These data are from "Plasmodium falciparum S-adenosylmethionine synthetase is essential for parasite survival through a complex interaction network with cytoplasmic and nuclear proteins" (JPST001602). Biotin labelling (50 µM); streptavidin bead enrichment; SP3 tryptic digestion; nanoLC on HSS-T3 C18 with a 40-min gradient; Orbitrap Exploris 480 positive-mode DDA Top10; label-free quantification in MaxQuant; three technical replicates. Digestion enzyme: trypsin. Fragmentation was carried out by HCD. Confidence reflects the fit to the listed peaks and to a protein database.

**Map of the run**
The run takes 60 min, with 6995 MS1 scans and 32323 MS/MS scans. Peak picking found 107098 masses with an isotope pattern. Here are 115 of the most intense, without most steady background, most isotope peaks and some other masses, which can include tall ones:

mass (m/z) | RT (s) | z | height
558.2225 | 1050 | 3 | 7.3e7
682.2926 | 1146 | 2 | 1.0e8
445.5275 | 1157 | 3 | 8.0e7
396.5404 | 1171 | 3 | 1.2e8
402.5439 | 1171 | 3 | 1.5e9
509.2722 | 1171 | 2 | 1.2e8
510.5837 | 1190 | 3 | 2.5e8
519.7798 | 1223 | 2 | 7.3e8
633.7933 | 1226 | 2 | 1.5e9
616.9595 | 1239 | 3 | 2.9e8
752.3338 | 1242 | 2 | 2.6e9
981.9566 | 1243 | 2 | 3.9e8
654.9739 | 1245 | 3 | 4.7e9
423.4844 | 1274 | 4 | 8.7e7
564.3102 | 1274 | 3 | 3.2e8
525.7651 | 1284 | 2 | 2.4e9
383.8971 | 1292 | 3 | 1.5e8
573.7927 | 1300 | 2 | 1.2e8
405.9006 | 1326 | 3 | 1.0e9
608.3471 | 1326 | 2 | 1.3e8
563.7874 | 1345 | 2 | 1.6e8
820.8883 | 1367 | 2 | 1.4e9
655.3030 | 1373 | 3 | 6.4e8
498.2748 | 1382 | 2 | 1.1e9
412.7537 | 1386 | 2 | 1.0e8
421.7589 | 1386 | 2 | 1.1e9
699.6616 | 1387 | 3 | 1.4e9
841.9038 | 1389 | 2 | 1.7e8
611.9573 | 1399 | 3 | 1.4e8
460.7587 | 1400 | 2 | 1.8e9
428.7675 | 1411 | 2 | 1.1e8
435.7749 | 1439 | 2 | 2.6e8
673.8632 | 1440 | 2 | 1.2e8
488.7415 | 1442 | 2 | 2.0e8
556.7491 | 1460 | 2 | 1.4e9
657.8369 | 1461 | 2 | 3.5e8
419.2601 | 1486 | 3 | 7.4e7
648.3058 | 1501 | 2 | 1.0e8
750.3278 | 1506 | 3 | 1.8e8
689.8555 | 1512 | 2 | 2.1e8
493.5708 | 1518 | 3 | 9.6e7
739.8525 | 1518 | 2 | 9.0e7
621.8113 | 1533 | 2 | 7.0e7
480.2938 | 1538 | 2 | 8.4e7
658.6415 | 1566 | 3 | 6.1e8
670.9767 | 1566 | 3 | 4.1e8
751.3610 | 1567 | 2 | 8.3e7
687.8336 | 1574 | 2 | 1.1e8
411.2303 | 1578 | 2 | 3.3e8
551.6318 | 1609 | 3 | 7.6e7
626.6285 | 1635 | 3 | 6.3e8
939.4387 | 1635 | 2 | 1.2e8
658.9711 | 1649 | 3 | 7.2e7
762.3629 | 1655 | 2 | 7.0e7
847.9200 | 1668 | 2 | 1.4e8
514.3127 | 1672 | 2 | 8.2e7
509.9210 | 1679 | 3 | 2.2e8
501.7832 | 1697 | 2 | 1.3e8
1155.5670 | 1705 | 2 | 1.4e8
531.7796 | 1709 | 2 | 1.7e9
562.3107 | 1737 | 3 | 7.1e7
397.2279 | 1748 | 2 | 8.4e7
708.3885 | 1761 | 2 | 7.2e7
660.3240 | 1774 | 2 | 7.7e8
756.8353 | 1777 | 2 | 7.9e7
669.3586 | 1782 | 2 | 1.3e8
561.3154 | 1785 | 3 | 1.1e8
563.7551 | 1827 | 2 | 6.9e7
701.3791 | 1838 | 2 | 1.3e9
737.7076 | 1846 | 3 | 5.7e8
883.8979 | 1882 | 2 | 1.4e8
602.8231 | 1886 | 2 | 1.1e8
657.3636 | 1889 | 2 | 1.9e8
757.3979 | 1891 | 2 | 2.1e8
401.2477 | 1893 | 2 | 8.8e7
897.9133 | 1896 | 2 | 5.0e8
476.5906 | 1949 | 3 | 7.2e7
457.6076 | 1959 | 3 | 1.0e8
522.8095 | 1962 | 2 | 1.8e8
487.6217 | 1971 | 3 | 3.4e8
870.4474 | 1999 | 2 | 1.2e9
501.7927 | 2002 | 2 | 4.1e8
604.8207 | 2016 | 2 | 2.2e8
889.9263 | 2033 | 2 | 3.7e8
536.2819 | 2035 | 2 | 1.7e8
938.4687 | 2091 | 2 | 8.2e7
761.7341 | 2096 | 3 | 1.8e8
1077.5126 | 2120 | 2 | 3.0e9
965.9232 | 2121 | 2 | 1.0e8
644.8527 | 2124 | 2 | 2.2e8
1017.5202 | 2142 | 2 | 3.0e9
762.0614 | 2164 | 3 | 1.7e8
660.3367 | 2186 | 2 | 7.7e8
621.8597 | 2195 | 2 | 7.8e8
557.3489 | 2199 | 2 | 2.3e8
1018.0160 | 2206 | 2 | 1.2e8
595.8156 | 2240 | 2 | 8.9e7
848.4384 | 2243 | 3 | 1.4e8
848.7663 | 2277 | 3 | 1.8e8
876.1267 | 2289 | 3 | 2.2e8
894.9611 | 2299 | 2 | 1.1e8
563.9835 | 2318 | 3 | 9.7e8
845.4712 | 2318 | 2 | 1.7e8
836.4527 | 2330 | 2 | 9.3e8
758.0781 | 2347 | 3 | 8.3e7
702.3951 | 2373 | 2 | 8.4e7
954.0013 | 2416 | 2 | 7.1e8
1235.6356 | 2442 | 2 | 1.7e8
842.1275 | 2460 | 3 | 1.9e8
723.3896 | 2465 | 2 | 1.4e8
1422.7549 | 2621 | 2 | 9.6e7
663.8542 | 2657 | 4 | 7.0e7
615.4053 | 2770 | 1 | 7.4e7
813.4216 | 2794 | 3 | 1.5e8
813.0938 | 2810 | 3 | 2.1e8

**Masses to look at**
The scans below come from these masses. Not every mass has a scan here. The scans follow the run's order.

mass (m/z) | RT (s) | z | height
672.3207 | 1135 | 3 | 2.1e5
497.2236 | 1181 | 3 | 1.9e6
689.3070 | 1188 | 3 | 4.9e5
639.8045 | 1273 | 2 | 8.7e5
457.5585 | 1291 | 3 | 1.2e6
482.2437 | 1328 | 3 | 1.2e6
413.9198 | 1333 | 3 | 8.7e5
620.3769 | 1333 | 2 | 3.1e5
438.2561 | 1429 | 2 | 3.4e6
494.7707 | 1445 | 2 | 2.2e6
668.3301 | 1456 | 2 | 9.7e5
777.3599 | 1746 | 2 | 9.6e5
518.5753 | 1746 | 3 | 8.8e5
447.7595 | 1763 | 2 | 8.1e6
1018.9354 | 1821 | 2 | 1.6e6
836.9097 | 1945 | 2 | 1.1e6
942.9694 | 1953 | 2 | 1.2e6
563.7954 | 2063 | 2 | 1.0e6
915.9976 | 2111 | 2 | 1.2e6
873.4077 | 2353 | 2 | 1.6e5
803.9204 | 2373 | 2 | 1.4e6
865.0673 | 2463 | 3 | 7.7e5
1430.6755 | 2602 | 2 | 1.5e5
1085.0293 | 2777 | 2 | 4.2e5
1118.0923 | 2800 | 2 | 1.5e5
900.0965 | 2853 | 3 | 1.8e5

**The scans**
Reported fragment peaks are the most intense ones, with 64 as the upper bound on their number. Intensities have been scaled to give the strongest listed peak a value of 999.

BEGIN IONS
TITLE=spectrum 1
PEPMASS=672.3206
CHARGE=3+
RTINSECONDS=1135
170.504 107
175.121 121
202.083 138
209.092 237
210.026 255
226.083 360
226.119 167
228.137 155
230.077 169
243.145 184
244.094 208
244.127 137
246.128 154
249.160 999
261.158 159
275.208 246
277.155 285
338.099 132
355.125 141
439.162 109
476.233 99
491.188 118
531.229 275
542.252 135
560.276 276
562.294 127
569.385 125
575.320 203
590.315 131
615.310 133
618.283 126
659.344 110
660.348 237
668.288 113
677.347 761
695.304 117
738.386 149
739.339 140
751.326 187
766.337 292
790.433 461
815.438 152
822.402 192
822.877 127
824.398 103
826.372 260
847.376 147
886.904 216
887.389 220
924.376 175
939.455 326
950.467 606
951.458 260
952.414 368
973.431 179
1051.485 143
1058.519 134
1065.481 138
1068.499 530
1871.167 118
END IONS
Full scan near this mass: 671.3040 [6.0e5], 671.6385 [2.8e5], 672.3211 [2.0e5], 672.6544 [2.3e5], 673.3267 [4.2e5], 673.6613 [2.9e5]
Sequences that fit:
1. NKETYDSNLC(+57.02)ISEADKK: very strong
Peak labels: 226.119 b2-NH3+, 243.145 b2+, 275.208 y2+, 590.315 y5+, 618.283 b5-H2O+, 677.347 y6+, 751.326 b6+, 790.433 y7+, 886.904 y15++, 950.467 y8+, 1065.481 b9+

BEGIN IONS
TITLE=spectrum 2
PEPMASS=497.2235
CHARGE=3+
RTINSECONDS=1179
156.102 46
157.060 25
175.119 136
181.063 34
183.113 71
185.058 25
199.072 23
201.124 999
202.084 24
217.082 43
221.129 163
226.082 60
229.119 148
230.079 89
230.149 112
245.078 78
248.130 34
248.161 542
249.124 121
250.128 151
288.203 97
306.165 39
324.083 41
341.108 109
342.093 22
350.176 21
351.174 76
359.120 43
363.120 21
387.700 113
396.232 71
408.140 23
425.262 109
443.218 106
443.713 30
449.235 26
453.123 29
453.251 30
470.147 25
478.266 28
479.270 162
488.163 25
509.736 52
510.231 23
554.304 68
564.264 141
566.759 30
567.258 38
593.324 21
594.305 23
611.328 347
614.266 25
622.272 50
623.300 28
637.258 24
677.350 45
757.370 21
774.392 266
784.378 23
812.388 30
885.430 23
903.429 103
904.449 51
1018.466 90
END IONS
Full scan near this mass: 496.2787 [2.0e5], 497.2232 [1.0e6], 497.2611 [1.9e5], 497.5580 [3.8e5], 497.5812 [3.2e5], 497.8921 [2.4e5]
Sequences that fit:
1. DLENDEYGEHIR: very strong
Peak labels: 175.119 y1+, 201.124 a2+, 202.084 internal ND-CO, 217.082 internal DE-CO, 229.119 b2+, 230.079 internal ND, 245.078 internal DE, 288.203 y2+, 306.165 y5++, 341.108 internal END-H2O, 359.120 internal END, 387.700 y6++, 408.140 internal DEY, 425.262 y3+, 443.218 y7-H2O++, 443.713 y7-NH3++, 488.163 internal ENDE, 509.736 y8++, 554.304 y4+, 566.759 y9++, 567.258 y9++ isotope, 593.324 y5-H2O+, 594.305 y5-NH3+, 611.328 y5+, 622.272 y10-H2O++, 757.370 y6-NH3+, 774.392 y6+, 885.430 y7-H2O+, 903.429 y7+, 1018.466 y8+

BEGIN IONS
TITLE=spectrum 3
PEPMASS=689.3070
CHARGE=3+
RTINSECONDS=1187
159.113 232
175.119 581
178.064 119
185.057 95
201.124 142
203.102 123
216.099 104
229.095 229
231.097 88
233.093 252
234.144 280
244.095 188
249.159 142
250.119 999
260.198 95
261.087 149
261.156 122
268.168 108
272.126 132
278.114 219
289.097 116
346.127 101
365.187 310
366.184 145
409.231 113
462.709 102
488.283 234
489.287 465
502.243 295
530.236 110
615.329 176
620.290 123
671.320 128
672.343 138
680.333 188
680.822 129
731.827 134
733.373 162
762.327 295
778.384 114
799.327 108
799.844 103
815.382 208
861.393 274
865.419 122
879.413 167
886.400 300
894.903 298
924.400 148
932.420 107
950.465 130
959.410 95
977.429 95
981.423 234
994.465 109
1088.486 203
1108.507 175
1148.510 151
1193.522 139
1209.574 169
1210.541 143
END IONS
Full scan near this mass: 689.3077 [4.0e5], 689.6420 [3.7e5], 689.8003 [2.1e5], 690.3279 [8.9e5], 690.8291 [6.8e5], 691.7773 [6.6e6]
Sequences that fit:
1. NYNNVDHTNESYLHMSK: very strong
Peak labels: 234.144 y2+, 250.119 a2+, 261.087 b2-NH3+, 278.114 b2+, 365.187 y3+, 502.243 y4+, 615.329 y5+, 778.384 y6+, 865.419 y7+, 894.903 y15++, 977.429 y8-NH3+, 994.465 y8+, 1108.507 y9+

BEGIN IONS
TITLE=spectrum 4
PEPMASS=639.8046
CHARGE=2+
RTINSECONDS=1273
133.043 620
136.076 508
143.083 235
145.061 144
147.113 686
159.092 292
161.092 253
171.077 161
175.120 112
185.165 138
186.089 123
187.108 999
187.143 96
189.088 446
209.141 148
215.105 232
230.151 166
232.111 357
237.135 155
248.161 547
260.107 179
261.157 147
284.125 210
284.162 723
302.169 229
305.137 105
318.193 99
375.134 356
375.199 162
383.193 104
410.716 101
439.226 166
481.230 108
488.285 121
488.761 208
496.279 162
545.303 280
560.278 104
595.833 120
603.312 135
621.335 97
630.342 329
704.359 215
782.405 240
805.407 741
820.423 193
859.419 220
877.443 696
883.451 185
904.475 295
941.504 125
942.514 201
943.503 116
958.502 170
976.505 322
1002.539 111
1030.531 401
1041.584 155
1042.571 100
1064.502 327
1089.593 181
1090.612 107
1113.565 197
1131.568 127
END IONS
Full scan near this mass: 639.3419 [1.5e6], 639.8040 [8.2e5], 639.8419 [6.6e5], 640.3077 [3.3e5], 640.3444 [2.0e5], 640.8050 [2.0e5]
Sequences that fit:
1. DVC(+57.02)VTTDLNNK: very strong
Peak labels: 133.043 imm(C(cam)), 147.113 y1+, 187.108 a2+, 215.105 b2+, 261.157 y2+, 284.162 internal VTT-H2O, 302.169 internal VTT, 375.134 b3+, 375.199 y3+, 488.285 y4+, 603.312 y5+, 704.359 y6+, 805.407 y7+, 904.475 y8+, 1064.502 y9+

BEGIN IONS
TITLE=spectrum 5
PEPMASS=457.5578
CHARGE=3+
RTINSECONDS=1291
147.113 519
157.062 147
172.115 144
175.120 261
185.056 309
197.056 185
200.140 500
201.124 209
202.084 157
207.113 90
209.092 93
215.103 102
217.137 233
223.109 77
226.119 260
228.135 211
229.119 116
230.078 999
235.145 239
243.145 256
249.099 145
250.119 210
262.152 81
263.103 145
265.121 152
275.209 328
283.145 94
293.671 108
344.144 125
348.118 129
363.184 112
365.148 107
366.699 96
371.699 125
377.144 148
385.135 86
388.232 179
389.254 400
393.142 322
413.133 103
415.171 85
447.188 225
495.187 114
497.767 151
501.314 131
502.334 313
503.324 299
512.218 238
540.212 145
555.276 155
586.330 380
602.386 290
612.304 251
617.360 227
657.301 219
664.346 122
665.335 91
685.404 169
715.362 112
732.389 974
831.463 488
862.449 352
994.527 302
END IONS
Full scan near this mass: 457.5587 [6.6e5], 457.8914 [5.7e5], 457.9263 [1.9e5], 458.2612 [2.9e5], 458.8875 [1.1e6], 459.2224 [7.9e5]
Sequences that fit:
1. FN(+0.98)NYVDDINKK: moderate
2. FNN(+0.98)YVDDINKK: very weak
Localization is not certain.
Peak labels for the leading candidate: 147.113 y1+, 263.103 b2+, 275.209 y2+, 344.144 internal DDI, 366.699 y6++, 377.144 b3+, 389.254 y3+, 393.142 internal N(+0.98)NY, 497.767 y8++, 502.334 y4+, 512.218 a4+, 540.212 b4+, 612.304 y10++, 617.360 y5+, 715.362 y6-NH3+, 732.389 y6+, 831.463 y7+, 994.527 y8+

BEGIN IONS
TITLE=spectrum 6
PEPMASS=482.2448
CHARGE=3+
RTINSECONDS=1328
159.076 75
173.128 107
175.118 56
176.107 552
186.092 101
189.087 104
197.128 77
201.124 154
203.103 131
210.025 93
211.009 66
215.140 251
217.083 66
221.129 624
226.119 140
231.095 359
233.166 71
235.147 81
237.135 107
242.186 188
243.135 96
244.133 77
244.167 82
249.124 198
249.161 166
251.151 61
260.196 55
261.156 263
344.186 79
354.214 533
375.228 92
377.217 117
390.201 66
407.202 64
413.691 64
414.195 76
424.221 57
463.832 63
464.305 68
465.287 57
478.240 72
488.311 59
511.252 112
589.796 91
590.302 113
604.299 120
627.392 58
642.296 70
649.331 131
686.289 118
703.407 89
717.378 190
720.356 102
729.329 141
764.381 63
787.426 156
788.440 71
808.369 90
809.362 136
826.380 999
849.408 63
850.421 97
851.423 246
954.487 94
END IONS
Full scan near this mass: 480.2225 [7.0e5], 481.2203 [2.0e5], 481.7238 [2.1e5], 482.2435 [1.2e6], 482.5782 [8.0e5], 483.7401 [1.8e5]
Sequences that fit:
1. FTELKPSMSYNK: very strong
Peak labels: 221.129 a2+, 244.133 y2-NH3+, 249.124 b2+, 261.156 y2+, 413.691 y7++, 424.221 y3+, 511.252 y4+, 589.796 y10-H2O++, 590.302 y10-H2O++ isotope, 642.296 y5+, 649.331 y11++, 729.329 y6+, 808.369 y7-H2O+, 809.362 y7-NH3+, 826.380 y7+, 954.487 y8+

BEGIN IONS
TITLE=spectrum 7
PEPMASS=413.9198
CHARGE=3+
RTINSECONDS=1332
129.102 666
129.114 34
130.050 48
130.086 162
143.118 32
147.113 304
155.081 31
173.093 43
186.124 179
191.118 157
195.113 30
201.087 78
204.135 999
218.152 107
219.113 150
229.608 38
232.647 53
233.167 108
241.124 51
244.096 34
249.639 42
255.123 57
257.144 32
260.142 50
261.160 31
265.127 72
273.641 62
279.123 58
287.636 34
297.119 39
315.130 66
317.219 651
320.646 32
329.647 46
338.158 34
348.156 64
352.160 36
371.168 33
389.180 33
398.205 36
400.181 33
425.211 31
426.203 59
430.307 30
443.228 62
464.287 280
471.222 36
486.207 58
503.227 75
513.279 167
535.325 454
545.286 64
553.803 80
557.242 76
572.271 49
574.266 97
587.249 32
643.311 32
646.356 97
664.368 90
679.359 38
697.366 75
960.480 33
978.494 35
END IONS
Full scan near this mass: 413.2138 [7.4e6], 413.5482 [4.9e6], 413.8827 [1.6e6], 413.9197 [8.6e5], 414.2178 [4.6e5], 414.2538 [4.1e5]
Sequences that fit:
1. LRQDPSLIVAK: very strong
Peak labels: 129.102 y1-H2O+, 129.114 imm(R), 130.086 y1-NH3+, 147.113 y1+, 191.118 b3-NH3++, 218.152 y2+, 257.144 b4++, 317.219 y3+, 430.307 y4+, 513.279 b4+, 679.359 b6-H2O+, 697.366 b6+
Likely interfering peptide: MKENAEAFLGK/3 at m/z 413.21, with 204.135 y2+, 260.142 b2+, 464.287 y4+, 503.227 b4+, 535.325 y5+, 574.266 b5+, 664.368 y6+, 978.494 y9+

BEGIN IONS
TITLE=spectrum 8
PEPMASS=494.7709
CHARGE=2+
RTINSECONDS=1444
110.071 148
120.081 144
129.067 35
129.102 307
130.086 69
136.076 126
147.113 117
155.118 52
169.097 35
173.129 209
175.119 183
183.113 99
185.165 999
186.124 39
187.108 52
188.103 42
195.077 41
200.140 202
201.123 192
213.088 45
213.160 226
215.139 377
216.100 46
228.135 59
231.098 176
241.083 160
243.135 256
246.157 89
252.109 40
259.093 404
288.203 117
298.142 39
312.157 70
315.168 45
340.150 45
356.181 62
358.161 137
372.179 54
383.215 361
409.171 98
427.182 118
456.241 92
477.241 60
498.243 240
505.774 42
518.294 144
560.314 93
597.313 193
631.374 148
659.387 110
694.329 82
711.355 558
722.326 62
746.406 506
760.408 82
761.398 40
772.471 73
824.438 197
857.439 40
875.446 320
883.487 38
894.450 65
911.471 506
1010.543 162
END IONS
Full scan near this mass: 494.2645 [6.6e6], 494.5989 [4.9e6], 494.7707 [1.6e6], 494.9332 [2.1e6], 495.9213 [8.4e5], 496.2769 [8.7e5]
Sequences that fit:
1. IEDITEIR: very strong
Peak labels: 175.119 y1+, 215.139 a2+, 243.135 b2+, 288.203 y2+, 340.150 b3-H2O+, 358.161 b3+, 518.294 y4+, 631.374 y5+, 746.406 y6+, 857.439 y7-H2O+, 875.446 y7+
Likely interfering peptide: VIEEVSINVDHAR/3 at m/z 494.26, with 213.160 b2+, 246.157 y2+, 383.215 y3+, 498.243 y4+, 597.313 y5+, 711.355 y6+, 824.438 y7+, 911.471 y8+, 1010.543 y9+

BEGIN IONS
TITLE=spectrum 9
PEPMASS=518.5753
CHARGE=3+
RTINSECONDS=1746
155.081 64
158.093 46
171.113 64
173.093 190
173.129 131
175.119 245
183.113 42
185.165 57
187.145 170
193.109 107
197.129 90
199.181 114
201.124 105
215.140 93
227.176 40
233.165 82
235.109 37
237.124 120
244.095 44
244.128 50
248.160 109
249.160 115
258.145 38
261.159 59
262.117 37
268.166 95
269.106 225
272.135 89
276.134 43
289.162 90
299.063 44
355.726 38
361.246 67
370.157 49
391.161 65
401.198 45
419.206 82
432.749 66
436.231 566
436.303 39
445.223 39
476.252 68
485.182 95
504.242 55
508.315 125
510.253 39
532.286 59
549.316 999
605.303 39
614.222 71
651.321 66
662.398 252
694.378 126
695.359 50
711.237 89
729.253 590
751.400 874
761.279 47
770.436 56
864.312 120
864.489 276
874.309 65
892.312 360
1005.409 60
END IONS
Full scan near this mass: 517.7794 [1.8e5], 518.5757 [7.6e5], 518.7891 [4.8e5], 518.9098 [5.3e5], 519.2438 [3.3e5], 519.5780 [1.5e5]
Sequences that fit:
1. HMTDEDYILFNR: very strong
Peak labels: 158.093 y1-NH3+, 175.119 y1+, 199.181 internal IL-CO, 227.176 internal IL, 233.165 internal LF-CO, 261.159 internal LF, 262.117 internal FN, 269.106 b2+, 272.135 y2-NH3+, 289.162 y2+, 370.157 b3+, 419.206 y3-NH3+, 436.231 y3+, 485.182 b4+, 532.286 y4-NH3+, 549.316 y4+, 614.222 b5+, 662.398 y5+, 711.237 b6-H2O+, 729.253 b6+, 874.309 b7-H2O+, 892.312 b7+, 1005.409 b8+

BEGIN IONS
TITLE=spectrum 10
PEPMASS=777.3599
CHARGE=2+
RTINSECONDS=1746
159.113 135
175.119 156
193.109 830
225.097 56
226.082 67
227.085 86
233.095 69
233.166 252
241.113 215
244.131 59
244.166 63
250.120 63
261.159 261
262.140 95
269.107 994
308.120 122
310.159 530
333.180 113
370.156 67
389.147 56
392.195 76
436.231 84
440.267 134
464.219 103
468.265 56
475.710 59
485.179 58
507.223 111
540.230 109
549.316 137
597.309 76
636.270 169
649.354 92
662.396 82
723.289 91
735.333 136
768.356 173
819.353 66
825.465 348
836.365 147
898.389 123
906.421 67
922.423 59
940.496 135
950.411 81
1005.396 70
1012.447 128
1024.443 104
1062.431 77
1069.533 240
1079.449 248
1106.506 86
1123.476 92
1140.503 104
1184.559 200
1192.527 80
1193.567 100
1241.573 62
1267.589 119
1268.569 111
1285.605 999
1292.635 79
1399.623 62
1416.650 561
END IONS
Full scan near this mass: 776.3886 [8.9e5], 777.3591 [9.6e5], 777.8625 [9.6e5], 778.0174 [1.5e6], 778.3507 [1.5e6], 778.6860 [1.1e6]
Same neutral mass as scan 9, at another charge and at about the same time. The peaks in common include that scan's b2+, b3+, b4+, b8+, y1+, y3+, y4+ and y5+.
Sequences that fit:
1. HMTDEDYILFNR: very strong
Peak labels: 175.119 y1+, 233.095 internal MT, 241.113 a2+, 269.107 b2+, 370.156 b3+, 436.231 y3+, 485.179 b4+, 549.316 y4+, 662.396 y5+, 768.356 prec-H2O++, 825.465 y6+, 940.496 y7+, 1005.396 b8+, 1069.533 y8+, 1184.559 y9+, 1267.589 y10-H2O+, 1268.569 y10-NH3+, 1285.605 y10+, 1399.623 y11-NH3+, 1416.650 y11+
Likely interfering peptide: NNNEHNINEIQNYVEDMNK/3 at m/z 778.02, with 261.159 y2+, 392.195 y3+, 507.223 y4+, 636.270 y5+, 735.333 y6+, 836.365 b7+, 950.411 b8+, 1012.447 y8+, 1079.449 b9+, 1140.503 y9+

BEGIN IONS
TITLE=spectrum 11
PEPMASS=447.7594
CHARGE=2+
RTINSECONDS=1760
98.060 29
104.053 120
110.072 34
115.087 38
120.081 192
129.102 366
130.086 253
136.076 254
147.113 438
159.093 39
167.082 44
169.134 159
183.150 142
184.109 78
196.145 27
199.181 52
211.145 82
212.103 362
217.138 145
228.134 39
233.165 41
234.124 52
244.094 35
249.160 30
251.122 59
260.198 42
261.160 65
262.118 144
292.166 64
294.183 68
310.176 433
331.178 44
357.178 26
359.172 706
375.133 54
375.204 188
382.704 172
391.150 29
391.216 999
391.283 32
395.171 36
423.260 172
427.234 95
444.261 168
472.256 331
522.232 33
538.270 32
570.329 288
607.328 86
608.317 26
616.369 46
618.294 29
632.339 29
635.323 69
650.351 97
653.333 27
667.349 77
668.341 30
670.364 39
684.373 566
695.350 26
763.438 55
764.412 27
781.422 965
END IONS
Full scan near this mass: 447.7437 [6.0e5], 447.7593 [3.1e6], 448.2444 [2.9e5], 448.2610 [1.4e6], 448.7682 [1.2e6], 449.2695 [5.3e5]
Sequences that fit:
1. LPNFIYK: very strong
Peak labels: 120.081 imm(F), 129.102 y1-H2O+, 130.086 y1-NH3+, 136.076 imm(Y), 147.113 y1+, 183.150 a2+, 184.109 internal PN-CO, 211.145 b2+, 212.103 internal PN, 233.165 internal FI-CO, 234.124 internal NF-CO, 261.160 internal FI, 262.118 internal NF, 292.166 y2-H2O+, 310.176 y2+, 359.172 internal PNF, 375.204 internal NFI, 382.704 y6-NH3++, 391.216 y6++, 423.260 y3+, 444.261 a4+, 472.256 b4+, 538.270 internal NFIY, 570.329 y4+, 635.323 internal PNFIY, 667.349 y5-NH3+, 684.373 y5+, 781.422 y6+

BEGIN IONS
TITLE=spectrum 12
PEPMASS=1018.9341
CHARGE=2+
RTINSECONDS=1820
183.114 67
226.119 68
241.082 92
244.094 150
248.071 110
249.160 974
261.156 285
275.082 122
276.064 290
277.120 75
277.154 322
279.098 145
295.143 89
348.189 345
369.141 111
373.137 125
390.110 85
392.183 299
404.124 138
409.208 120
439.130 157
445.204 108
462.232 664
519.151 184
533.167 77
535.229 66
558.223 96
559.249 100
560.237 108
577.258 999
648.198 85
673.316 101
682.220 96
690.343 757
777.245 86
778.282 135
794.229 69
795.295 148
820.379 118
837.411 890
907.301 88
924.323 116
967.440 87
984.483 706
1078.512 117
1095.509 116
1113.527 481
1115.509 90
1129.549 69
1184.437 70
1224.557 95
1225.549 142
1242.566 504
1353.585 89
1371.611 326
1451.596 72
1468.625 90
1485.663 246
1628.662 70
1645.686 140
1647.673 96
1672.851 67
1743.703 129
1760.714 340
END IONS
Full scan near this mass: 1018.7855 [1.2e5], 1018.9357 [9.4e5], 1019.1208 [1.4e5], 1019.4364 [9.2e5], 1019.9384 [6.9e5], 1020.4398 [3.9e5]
Sequences that fit:
1. IYDC(+57.02)NEEEFFLDNSNK: very strong
Peak labels: 244.094 internal NE, 248.071 internal DC(+57.02)-CO, 249.160 a2+, 261.156 y2+, 275.082 internal C(+57.02)N, 276.064 internal DC(+57.02), 277.120 internal EF, 277.154 b2+, 279.098 internal YD, 295.143 internal FF, 348.189 y3+, 373.137 internal NEE, 390.110 internal DC(+57.02)N, 392.183 b3+, 404.124 internal C(+57.02)NE, 439.130 internal YDC(+57.02), 445.204 y4-NH3+, 462.232 y4+, 519.151 internal DC(+57.02)NE, 533.167 internal C(+57.02)NEE, 559.249 y5-H2O+, 560.237 y5-NH3+, 577.258 y5+, 673.316 y6-NH3+, 690.343 y6+, 795.295 b6+, 820.379 y7-NH3+, 837.411 y7+, 984.483 y8+, 1095.509 y9-H2O+, 1113.527 y9+, 1224.557 y10-H2O+, 1225.549 y10-NH3+, 1242.566 y10+, 1371.611 y11+, 1468.625 y12-NH3+, 1485.663 y12+, 1628.662 y13-NH3+, 1645.686 y13+, 1743.703 y14-NH3+, 1760.714 y14+

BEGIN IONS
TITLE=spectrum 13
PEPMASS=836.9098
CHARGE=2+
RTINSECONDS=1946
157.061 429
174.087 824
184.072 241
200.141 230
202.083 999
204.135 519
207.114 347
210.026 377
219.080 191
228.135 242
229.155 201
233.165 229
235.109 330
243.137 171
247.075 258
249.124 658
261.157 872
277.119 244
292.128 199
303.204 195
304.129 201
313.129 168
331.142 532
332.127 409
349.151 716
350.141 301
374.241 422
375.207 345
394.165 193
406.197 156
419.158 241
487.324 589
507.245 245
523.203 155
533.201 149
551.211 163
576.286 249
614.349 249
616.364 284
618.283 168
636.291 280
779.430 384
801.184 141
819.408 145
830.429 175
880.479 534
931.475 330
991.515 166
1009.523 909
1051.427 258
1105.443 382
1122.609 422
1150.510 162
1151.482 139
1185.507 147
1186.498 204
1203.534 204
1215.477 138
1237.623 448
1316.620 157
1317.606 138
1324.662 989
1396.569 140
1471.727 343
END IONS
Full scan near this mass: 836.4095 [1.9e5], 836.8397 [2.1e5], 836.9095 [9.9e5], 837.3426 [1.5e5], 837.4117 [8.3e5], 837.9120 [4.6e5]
Sequences that fit:
1. NSFSDIETYELINK: very strong
Peak labels: 174.087 a2+, 184.072 b2-H2O+, 200.141 internal IN-CO, 202.083 b2+, 207.114 internal SF-CO, 228.135 internal IN, 235.109 internal SF, 243.137 internal IE, 261.157 y2+, 331.142 b3-H2O+, 332.127 b3-NH3+, 349.151 b3+, 374.241 y3+, 406.197 internal YEL, 419.158 b4-NH3+, 487.324 y4+, 507.245 internal IETY, 523.203 internal ETYE, 533.201 b5-H2O+, 551.211 b5+, 616.364 y5+, 779.430 y6+, 880.479 y7+, 991.515 y8-H2O+, 1009.523 y8+, 1122.609 y9+, 1186.498 b10+, 1237.623 y10+, 1324.662 y11+, 1471.727 y12+

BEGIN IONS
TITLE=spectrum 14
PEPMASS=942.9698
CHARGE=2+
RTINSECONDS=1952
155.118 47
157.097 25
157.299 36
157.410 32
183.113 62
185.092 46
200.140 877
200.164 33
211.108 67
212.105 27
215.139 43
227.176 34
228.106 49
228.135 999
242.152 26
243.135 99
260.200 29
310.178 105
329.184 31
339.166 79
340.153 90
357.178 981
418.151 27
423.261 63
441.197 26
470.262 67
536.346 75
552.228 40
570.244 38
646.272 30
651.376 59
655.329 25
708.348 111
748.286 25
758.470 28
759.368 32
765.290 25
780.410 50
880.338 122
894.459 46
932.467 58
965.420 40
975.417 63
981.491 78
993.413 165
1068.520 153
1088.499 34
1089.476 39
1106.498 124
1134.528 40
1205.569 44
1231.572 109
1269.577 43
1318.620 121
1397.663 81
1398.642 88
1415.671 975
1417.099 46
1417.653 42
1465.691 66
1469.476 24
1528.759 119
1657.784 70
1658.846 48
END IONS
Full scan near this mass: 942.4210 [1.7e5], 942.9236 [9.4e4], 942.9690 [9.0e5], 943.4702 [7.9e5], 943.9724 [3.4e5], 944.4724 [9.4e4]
Sequences that fit:
1. NIELPSYSSNEDLIYK: very strong
Peak labels: 157.097 internal PS-CO, 185.092 internal PS, 200.140 a2+, 211.108 b2-NH3+, 215.139 internal IE-CO, 227.176 internal LI, 228.135 b2+, 243.135 internal IE, 310.178 y2+, 329.184 a3+, 339.166 b3-H2O+, 340.153 b3-NH3+, 357.178 b3+, 423.261 y3+, 470.262 b4+, 536.346 y4+, 651.376 y5+, 780.410 y6+, 894.459 y7+, 981.491 y8+, 1068.520 y9+, 1088.499 b10-NH3+, 1318.620 y11+, 1397.663 y12-H2O+, 1398.642 y12-NH3+, 1415.671 y12+, 1528.759 y13+, 1657.784 y14+

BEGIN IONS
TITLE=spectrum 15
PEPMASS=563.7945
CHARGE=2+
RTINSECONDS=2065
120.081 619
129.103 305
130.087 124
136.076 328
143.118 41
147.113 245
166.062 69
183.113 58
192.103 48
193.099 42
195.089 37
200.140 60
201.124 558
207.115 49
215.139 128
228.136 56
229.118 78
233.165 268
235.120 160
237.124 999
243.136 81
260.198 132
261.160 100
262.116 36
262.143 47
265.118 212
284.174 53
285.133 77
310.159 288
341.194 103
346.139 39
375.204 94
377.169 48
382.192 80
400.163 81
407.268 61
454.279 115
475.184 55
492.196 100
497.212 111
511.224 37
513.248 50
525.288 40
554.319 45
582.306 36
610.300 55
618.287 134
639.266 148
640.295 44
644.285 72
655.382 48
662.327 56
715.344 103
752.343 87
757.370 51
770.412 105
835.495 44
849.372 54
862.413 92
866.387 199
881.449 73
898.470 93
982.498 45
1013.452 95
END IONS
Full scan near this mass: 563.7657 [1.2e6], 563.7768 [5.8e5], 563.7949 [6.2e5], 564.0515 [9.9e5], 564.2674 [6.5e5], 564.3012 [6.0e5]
Sequences that fit:
1. DLQDTFFIK: very strong
Peak labels: 120.081 imm(F), 129.103 y1-H2O+, 130.087 y1-NH3+, 147.113 y1+, 201.124 a2+, 229.118 b2+, 260.198 y2+, 407.268 y3+, 511.224 internal DTFF, 655.382 y5+, 770.412 y6+, 849.372 b7-H2O+, 881.449 y7-NH3+, 898.470 y7+

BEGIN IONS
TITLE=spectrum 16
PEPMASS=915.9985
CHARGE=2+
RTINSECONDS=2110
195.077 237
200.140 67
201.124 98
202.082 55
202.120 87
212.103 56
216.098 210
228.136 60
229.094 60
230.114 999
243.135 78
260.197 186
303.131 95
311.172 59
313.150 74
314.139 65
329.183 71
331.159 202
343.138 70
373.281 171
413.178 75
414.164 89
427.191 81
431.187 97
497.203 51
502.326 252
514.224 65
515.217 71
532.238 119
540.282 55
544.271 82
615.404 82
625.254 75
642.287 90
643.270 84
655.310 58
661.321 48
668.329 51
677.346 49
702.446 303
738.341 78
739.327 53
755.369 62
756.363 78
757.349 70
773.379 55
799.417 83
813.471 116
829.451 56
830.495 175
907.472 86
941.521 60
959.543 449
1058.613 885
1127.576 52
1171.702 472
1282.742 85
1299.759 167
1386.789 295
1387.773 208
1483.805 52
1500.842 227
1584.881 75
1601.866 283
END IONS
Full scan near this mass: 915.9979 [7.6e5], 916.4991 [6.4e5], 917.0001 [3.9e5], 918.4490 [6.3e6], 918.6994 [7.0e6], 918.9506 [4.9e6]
Sequences that fit:
1. TQTNSQIVEQSIELLK: very strong
Peak labels: 201.124 internal SI, 202.082 internal NS, 202.120 a2+, 212.103 b2-H2O+, 216.098 internal TN, 230.114 b2+, 243.135 internal IE, 260.197 y2+, 303.131 internal TNS, 311.172 internal SQI-H2O, 313.150 b3-H2O+, 314.139 b3-NH3+, 329.183 internal SQI, 331.159 b3+, 373.281 y3+, 427.191 b4-H2O+, 431.187 internal QTNS, 502.326 y4+, 514.224 b5-H2O+, 515.217 b5-NH3+, 532.238 b5+, 615.404 y5+, 642.287 b6-H2O+, 643.270 b6-NH3+, 702.446 y6+, 755.369 b7-H2O+, 756.363 b7-NH3+, 773.379 b7+, 813.471 y7-NH3+, 830.495 y7+, 907.472 prec-NH3++, 941.521 y8-H2O+, 959.543 y8+, 1058.613 y9+, 1171.702 y10+, 1282.742 y11-NH3+, 1299.759 y11+, 1386.789 y12+, 1483.805 y13-NH3+, 1500.842 y13+, 1601.866 y14+

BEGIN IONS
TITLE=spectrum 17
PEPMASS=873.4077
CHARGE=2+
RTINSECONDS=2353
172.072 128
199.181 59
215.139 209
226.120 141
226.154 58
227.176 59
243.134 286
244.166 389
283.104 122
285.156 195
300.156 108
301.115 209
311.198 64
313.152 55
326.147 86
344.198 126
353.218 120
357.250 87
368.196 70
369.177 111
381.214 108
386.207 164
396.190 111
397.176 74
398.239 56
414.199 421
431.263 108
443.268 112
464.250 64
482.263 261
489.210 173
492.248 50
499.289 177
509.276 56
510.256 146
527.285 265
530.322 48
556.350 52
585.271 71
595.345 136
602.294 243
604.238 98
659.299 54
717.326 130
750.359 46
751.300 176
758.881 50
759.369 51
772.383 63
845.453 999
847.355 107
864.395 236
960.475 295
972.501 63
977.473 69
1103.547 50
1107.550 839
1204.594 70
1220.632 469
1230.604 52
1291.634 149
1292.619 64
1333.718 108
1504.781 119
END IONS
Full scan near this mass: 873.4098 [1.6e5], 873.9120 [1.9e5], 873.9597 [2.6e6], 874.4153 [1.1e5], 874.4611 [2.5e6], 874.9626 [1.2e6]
Sequences that fit:
1. NDPQSTMSLLDYFSK: strong
Peak labels: 381.214 y3+, 659.299 y5+, 750.359 y13-NH3++, 758.881 y13++, 772.383 y6+, 864.395 prec-H2O++, 972.501 y8+, 1103.547 y9+, 1204.594 y10+, 1291.634 y11+
Likely interfering peptide: IEGNLIFDPNNYLPK/2 at m/z 873.96, with 243.134 b2+, 244.166 y2+, 300.156 b3+, 357.250 y3+, 414.199 b4+, 527.285 b5+, 845.453 y7+, 960.475 y8+, 1107.550 y9+, 1220.632 y10+, 1333.718 y11+, 1504.781 y13+

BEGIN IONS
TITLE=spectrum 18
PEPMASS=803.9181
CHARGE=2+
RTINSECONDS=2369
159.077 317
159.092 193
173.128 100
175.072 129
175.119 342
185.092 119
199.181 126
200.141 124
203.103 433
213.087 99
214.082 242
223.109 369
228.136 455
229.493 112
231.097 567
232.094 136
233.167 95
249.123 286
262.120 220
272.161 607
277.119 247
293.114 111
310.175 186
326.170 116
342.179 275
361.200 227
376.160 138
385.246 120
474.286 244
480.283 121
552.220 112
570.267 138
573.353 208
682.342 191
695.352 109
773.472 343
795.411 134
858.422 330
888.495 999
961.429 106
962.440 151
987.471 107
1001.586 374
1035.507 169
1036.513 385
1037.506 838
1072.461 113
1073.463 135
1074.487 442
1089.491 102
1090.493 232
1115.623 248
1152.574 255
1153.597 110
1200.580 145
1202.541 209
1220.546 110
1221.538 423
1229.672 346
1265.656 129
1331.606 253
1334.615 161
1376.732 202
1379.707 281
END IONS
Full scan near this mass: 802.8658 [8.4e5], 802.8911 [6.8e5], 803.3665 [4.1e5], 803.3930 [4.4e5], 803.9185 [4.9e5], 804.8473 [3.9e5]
Sequences that fit:
1. TEFNNIDSLVIWR: very strong
Peak labels: 159.092 imm(W), 175.119 y1+, 203.103 a2+, 213.087 b2-H2O+, 231.097 b2+, 342.179 internal NNI, 361.200 y2+, 376.160 internal FNN, 474.286 y3+, 573.353 y4+, 773.472 y6+, 795.411 prec-NH3++, 888.495 y7+, 1001.586 y8+, 1115.623 y9+, 1229.672 y10+, 1376.732 y11+

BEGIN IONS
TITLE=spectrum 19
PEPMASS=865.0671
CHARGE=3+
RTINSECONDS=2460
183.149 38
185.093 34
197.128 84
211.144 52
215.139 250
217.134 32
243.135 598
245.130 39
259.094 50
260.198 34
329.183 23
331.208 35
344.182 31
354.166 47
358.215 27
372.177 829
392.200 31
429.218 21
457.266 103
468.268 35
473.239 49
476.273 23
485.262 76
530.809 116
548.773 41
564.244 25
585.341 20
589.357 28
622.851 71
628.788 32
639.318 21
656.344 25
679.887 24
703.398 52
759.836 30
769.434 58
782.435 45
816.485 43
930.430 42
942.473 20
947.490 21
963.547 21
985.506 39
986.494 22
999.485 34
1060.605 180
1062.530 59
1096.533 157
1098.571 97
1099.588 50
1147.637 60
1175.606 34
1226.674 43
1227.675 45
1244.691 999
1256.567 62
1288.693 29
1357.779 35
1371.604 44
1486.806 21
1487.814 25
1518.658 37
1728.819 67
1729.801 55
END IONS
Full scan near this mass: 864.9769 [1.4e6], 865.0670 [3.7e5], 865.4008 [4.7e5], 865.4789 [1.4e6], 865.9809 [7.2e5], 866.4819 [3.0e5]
Sequences that fit:
1. AVDGPFFMPLFDC(+57.02)PGC(+57.02)TNVHGVR: strong
Peak labels: 331.208 y3+, 468.268 y4+, 548.773 y10++, 628.788 y11++, 759.836 y13++, 782.435 y7+, 930.430 y16++, 942.473 y8+, 999.485 y9+, 1096.533 y10+, 1256.567 y11+, 1371.604 y12+, 1518.658 y13+, 1728.819 y15+
Likely interfering peptide: LEEIPSPFLNISEIK/2 at m/z 864.98, with 243.135 b2+, 260.198 y2+, 372.177 b3+, 476.273 y4+, 485.262 b4+, 589.357 y5+, 703.398 y6+, 816.485 y7+, 1060.605 y9+, 1147.637 y10+, 1244.691 y11+, 1357.779 y12+

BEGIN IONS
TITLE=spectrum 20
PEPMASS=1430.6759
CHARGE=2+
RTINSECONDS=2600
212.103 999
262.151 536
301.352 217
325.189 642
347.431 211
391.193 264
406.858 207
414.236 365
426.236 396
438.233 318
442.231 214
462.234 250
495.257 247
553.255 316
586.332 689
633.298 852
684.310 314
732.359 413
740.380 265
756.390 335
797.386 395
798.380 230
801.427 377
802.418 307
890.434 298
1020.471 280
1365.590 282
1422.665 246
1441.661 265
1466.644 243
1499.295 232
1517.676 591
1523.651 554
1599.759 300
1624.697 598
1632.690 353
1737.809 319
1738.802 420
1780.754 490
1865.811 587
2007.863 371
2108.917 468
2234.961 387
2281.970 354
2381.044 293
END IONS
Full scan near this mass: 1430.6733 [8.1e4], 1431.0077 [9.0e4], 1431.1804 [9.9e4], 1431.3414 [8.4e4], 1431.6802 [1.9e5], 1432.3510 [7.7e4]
Sequences that fit:
1. PNITSINLDLFDANYEQDLMDYQK: very strong
Peak labels: 212.103 b2+, 325.189 b3+, 426.236 b4+, 438.233 y3+, 495.257 b5-H2O+, 553.255 y4+, 684.310 y5+, 740.380 b7+, 797.386 y6+, 1517.676 y12+, 1632.690 y13+, 2007.863 y16+, 2234.961 y18+

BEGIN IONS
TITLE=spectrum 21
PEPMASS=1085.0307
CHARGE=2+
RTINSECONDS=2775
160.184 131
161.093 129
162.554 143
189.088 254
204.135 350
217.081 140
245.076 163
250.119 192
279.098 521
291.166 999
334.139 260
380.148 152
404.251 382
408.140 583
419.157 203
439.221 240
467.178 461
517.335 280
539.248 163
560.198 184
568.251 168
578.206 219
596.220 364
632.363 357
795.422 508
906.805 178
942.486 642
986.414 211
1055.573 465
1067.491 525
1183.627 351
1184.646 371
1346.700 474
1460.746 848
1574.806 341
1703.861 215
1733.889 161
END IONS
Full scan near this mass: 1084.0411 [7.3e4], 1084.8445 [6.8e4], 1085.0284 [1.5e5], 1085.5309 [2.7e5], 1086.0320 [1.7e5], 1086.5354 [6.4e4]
Sequences that fit:
1. STYDEINYQLFYDLISGK: very strong
Peak labels: 161.093 a2+, 189.088 b2+, 204.135 y2+, 217.081 internal DE-CO, 245.076 internal DE, 279.098 internal YD, 291.166 y3+, 334.139 b3-H2O+, 380.148 internal TYD, 404.251 y4+, 408.140 internal YDE, 467.178 b4+, 517.335 y5+, 539.248 internal LFYD, 578.206 b5-H2O+, 596.220 b5+, 632.363 y6+, 795.422 y7+, 942.486 y8+, 986.414 b8+, 1055.573 y9+, 1183.627 y10+, 1346.700 y11+, 1460.746 y12+

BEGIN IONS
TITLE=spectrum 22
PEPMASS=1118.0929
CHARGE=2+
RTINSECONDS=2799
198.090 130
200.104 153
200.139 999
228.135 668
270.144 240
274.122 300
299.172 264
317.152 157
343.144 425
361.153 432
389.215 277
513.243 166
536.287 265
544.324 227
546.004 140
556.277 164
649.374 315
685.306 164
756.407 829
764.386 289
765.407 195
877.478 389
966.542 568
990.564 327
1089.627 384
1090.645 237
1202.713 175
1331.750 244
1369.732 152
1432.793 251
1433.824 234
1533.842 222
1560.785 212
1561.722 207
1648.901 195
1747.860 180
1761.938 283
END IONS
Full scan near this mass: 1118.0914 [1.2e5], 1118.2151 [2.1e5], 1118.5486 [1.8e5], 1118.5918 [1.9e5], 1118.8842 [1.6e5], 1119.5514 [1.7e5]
Sequences that fit:
1. LC(+57.02)SINNTTEIVILDLFNQK: very strong
Peak labels: 274.122 b2+, 343.144 b3-H2O+, 361.153 b3+, 389.215 y3+, 536.287 y4+, 649.374 y5+, 685.306 b6-NH3+, 764.386 y6+, 877.478 y7+, 990.564 y8+, 1089.627 y9+, 1202.713 y10+, 1331.750 y11+, 1432.793 y12+, 1533.842 y13+, 1761.938 y15+
Likely interfering peptide: NLAQELSNSFLEMQNTYDSSLPIPDHFIK/3 at m/z 1117.88, with 228.135 b2+, 299.172 b3+, 544.324 y4+, 556.277 b5+, 756.407 y6+, 966.542 y8+

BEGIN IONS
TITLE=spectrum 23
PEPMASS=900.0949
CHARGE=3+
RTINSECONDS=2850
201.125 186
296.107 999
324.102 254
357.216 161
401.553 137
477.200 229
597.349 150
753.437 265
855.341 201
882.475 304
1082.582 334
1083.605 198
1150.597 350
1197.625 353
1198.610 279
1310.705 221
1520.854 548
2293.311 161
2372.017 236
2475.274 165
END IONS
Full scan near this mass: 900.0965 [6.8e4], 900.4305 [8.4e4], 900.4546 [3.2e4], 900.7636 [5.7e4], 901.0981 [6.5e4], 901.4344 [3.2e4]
Sequences that fit:
1. C(+57.02)YPTYDFAC(+57.02)PIIDSIEGVTHALR: strong
Peak labels: 201.125 internal SI, 296.107 a2+, 324.102 b2+, 477.200 internal PTYD, 597.349 y5+, 753.437 y7+, 882.475 y8+, 1082.582 y10+, 1197.625 y11+, 1310.705 y12+, 1520.854 y14+

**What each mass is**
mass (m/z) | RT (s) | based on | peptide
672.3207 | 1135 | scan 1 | NKETYDSNLC(+57.02)ISEADKK
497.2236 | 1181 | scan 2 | DLENDEYGEHIR
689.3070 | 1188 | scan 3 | NYNNVDHTNESYLHMSK
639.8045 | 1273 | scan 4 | DVC(+57.02)VTTDLNNK
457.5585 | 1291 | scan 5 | FN(+0.98)NYVDDINKK (site uncertain)
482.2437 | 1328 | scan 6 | FTELKPSMSYNK
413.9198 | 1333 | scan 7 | LRQDPSLIVAK
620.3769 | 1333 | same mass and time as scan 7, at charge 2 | LRQDPSLIVAK
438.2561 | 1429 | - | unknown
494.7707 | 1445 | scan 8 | IEDITEIR
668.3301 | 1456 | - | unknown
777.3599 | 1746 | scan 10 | HMTDEDYILFNR
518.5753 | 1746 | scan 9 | HMTDEDYILFNR
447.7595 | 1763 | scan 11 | LPNFIYK
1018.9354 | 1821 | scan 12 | IYDC(+57.02)NEEEFFLDNSNK
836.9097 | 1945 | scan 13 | NSFSDIETYELINK
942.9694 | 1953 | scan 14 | NIELPSYSSNEDLIYK
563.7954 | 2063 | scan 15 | DLQDTFFIK
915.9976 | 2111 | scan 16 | TQTNSQIVEQSIELLK
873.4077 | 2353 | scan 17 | NDPQSTMSLLDYFSK
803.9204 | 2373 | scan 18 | TEFNNIDSLVIWR
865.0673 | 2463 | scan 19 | AVDGPFFMPLFDC(+57.02)PGC(+57.02)TNVHGVR
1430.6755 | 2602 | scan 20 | PNITSINLDLFDANYEQDLMDYQK
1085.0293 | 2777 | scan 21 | STYDEINYQLFYDLISGK
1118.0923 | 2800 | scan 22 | LC(+57.02)SINNTTEIVILDLFNQK
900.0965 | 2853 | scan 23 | C(+57.02)YPTYDFAC(+57.02)PIIDSIEGVTHALR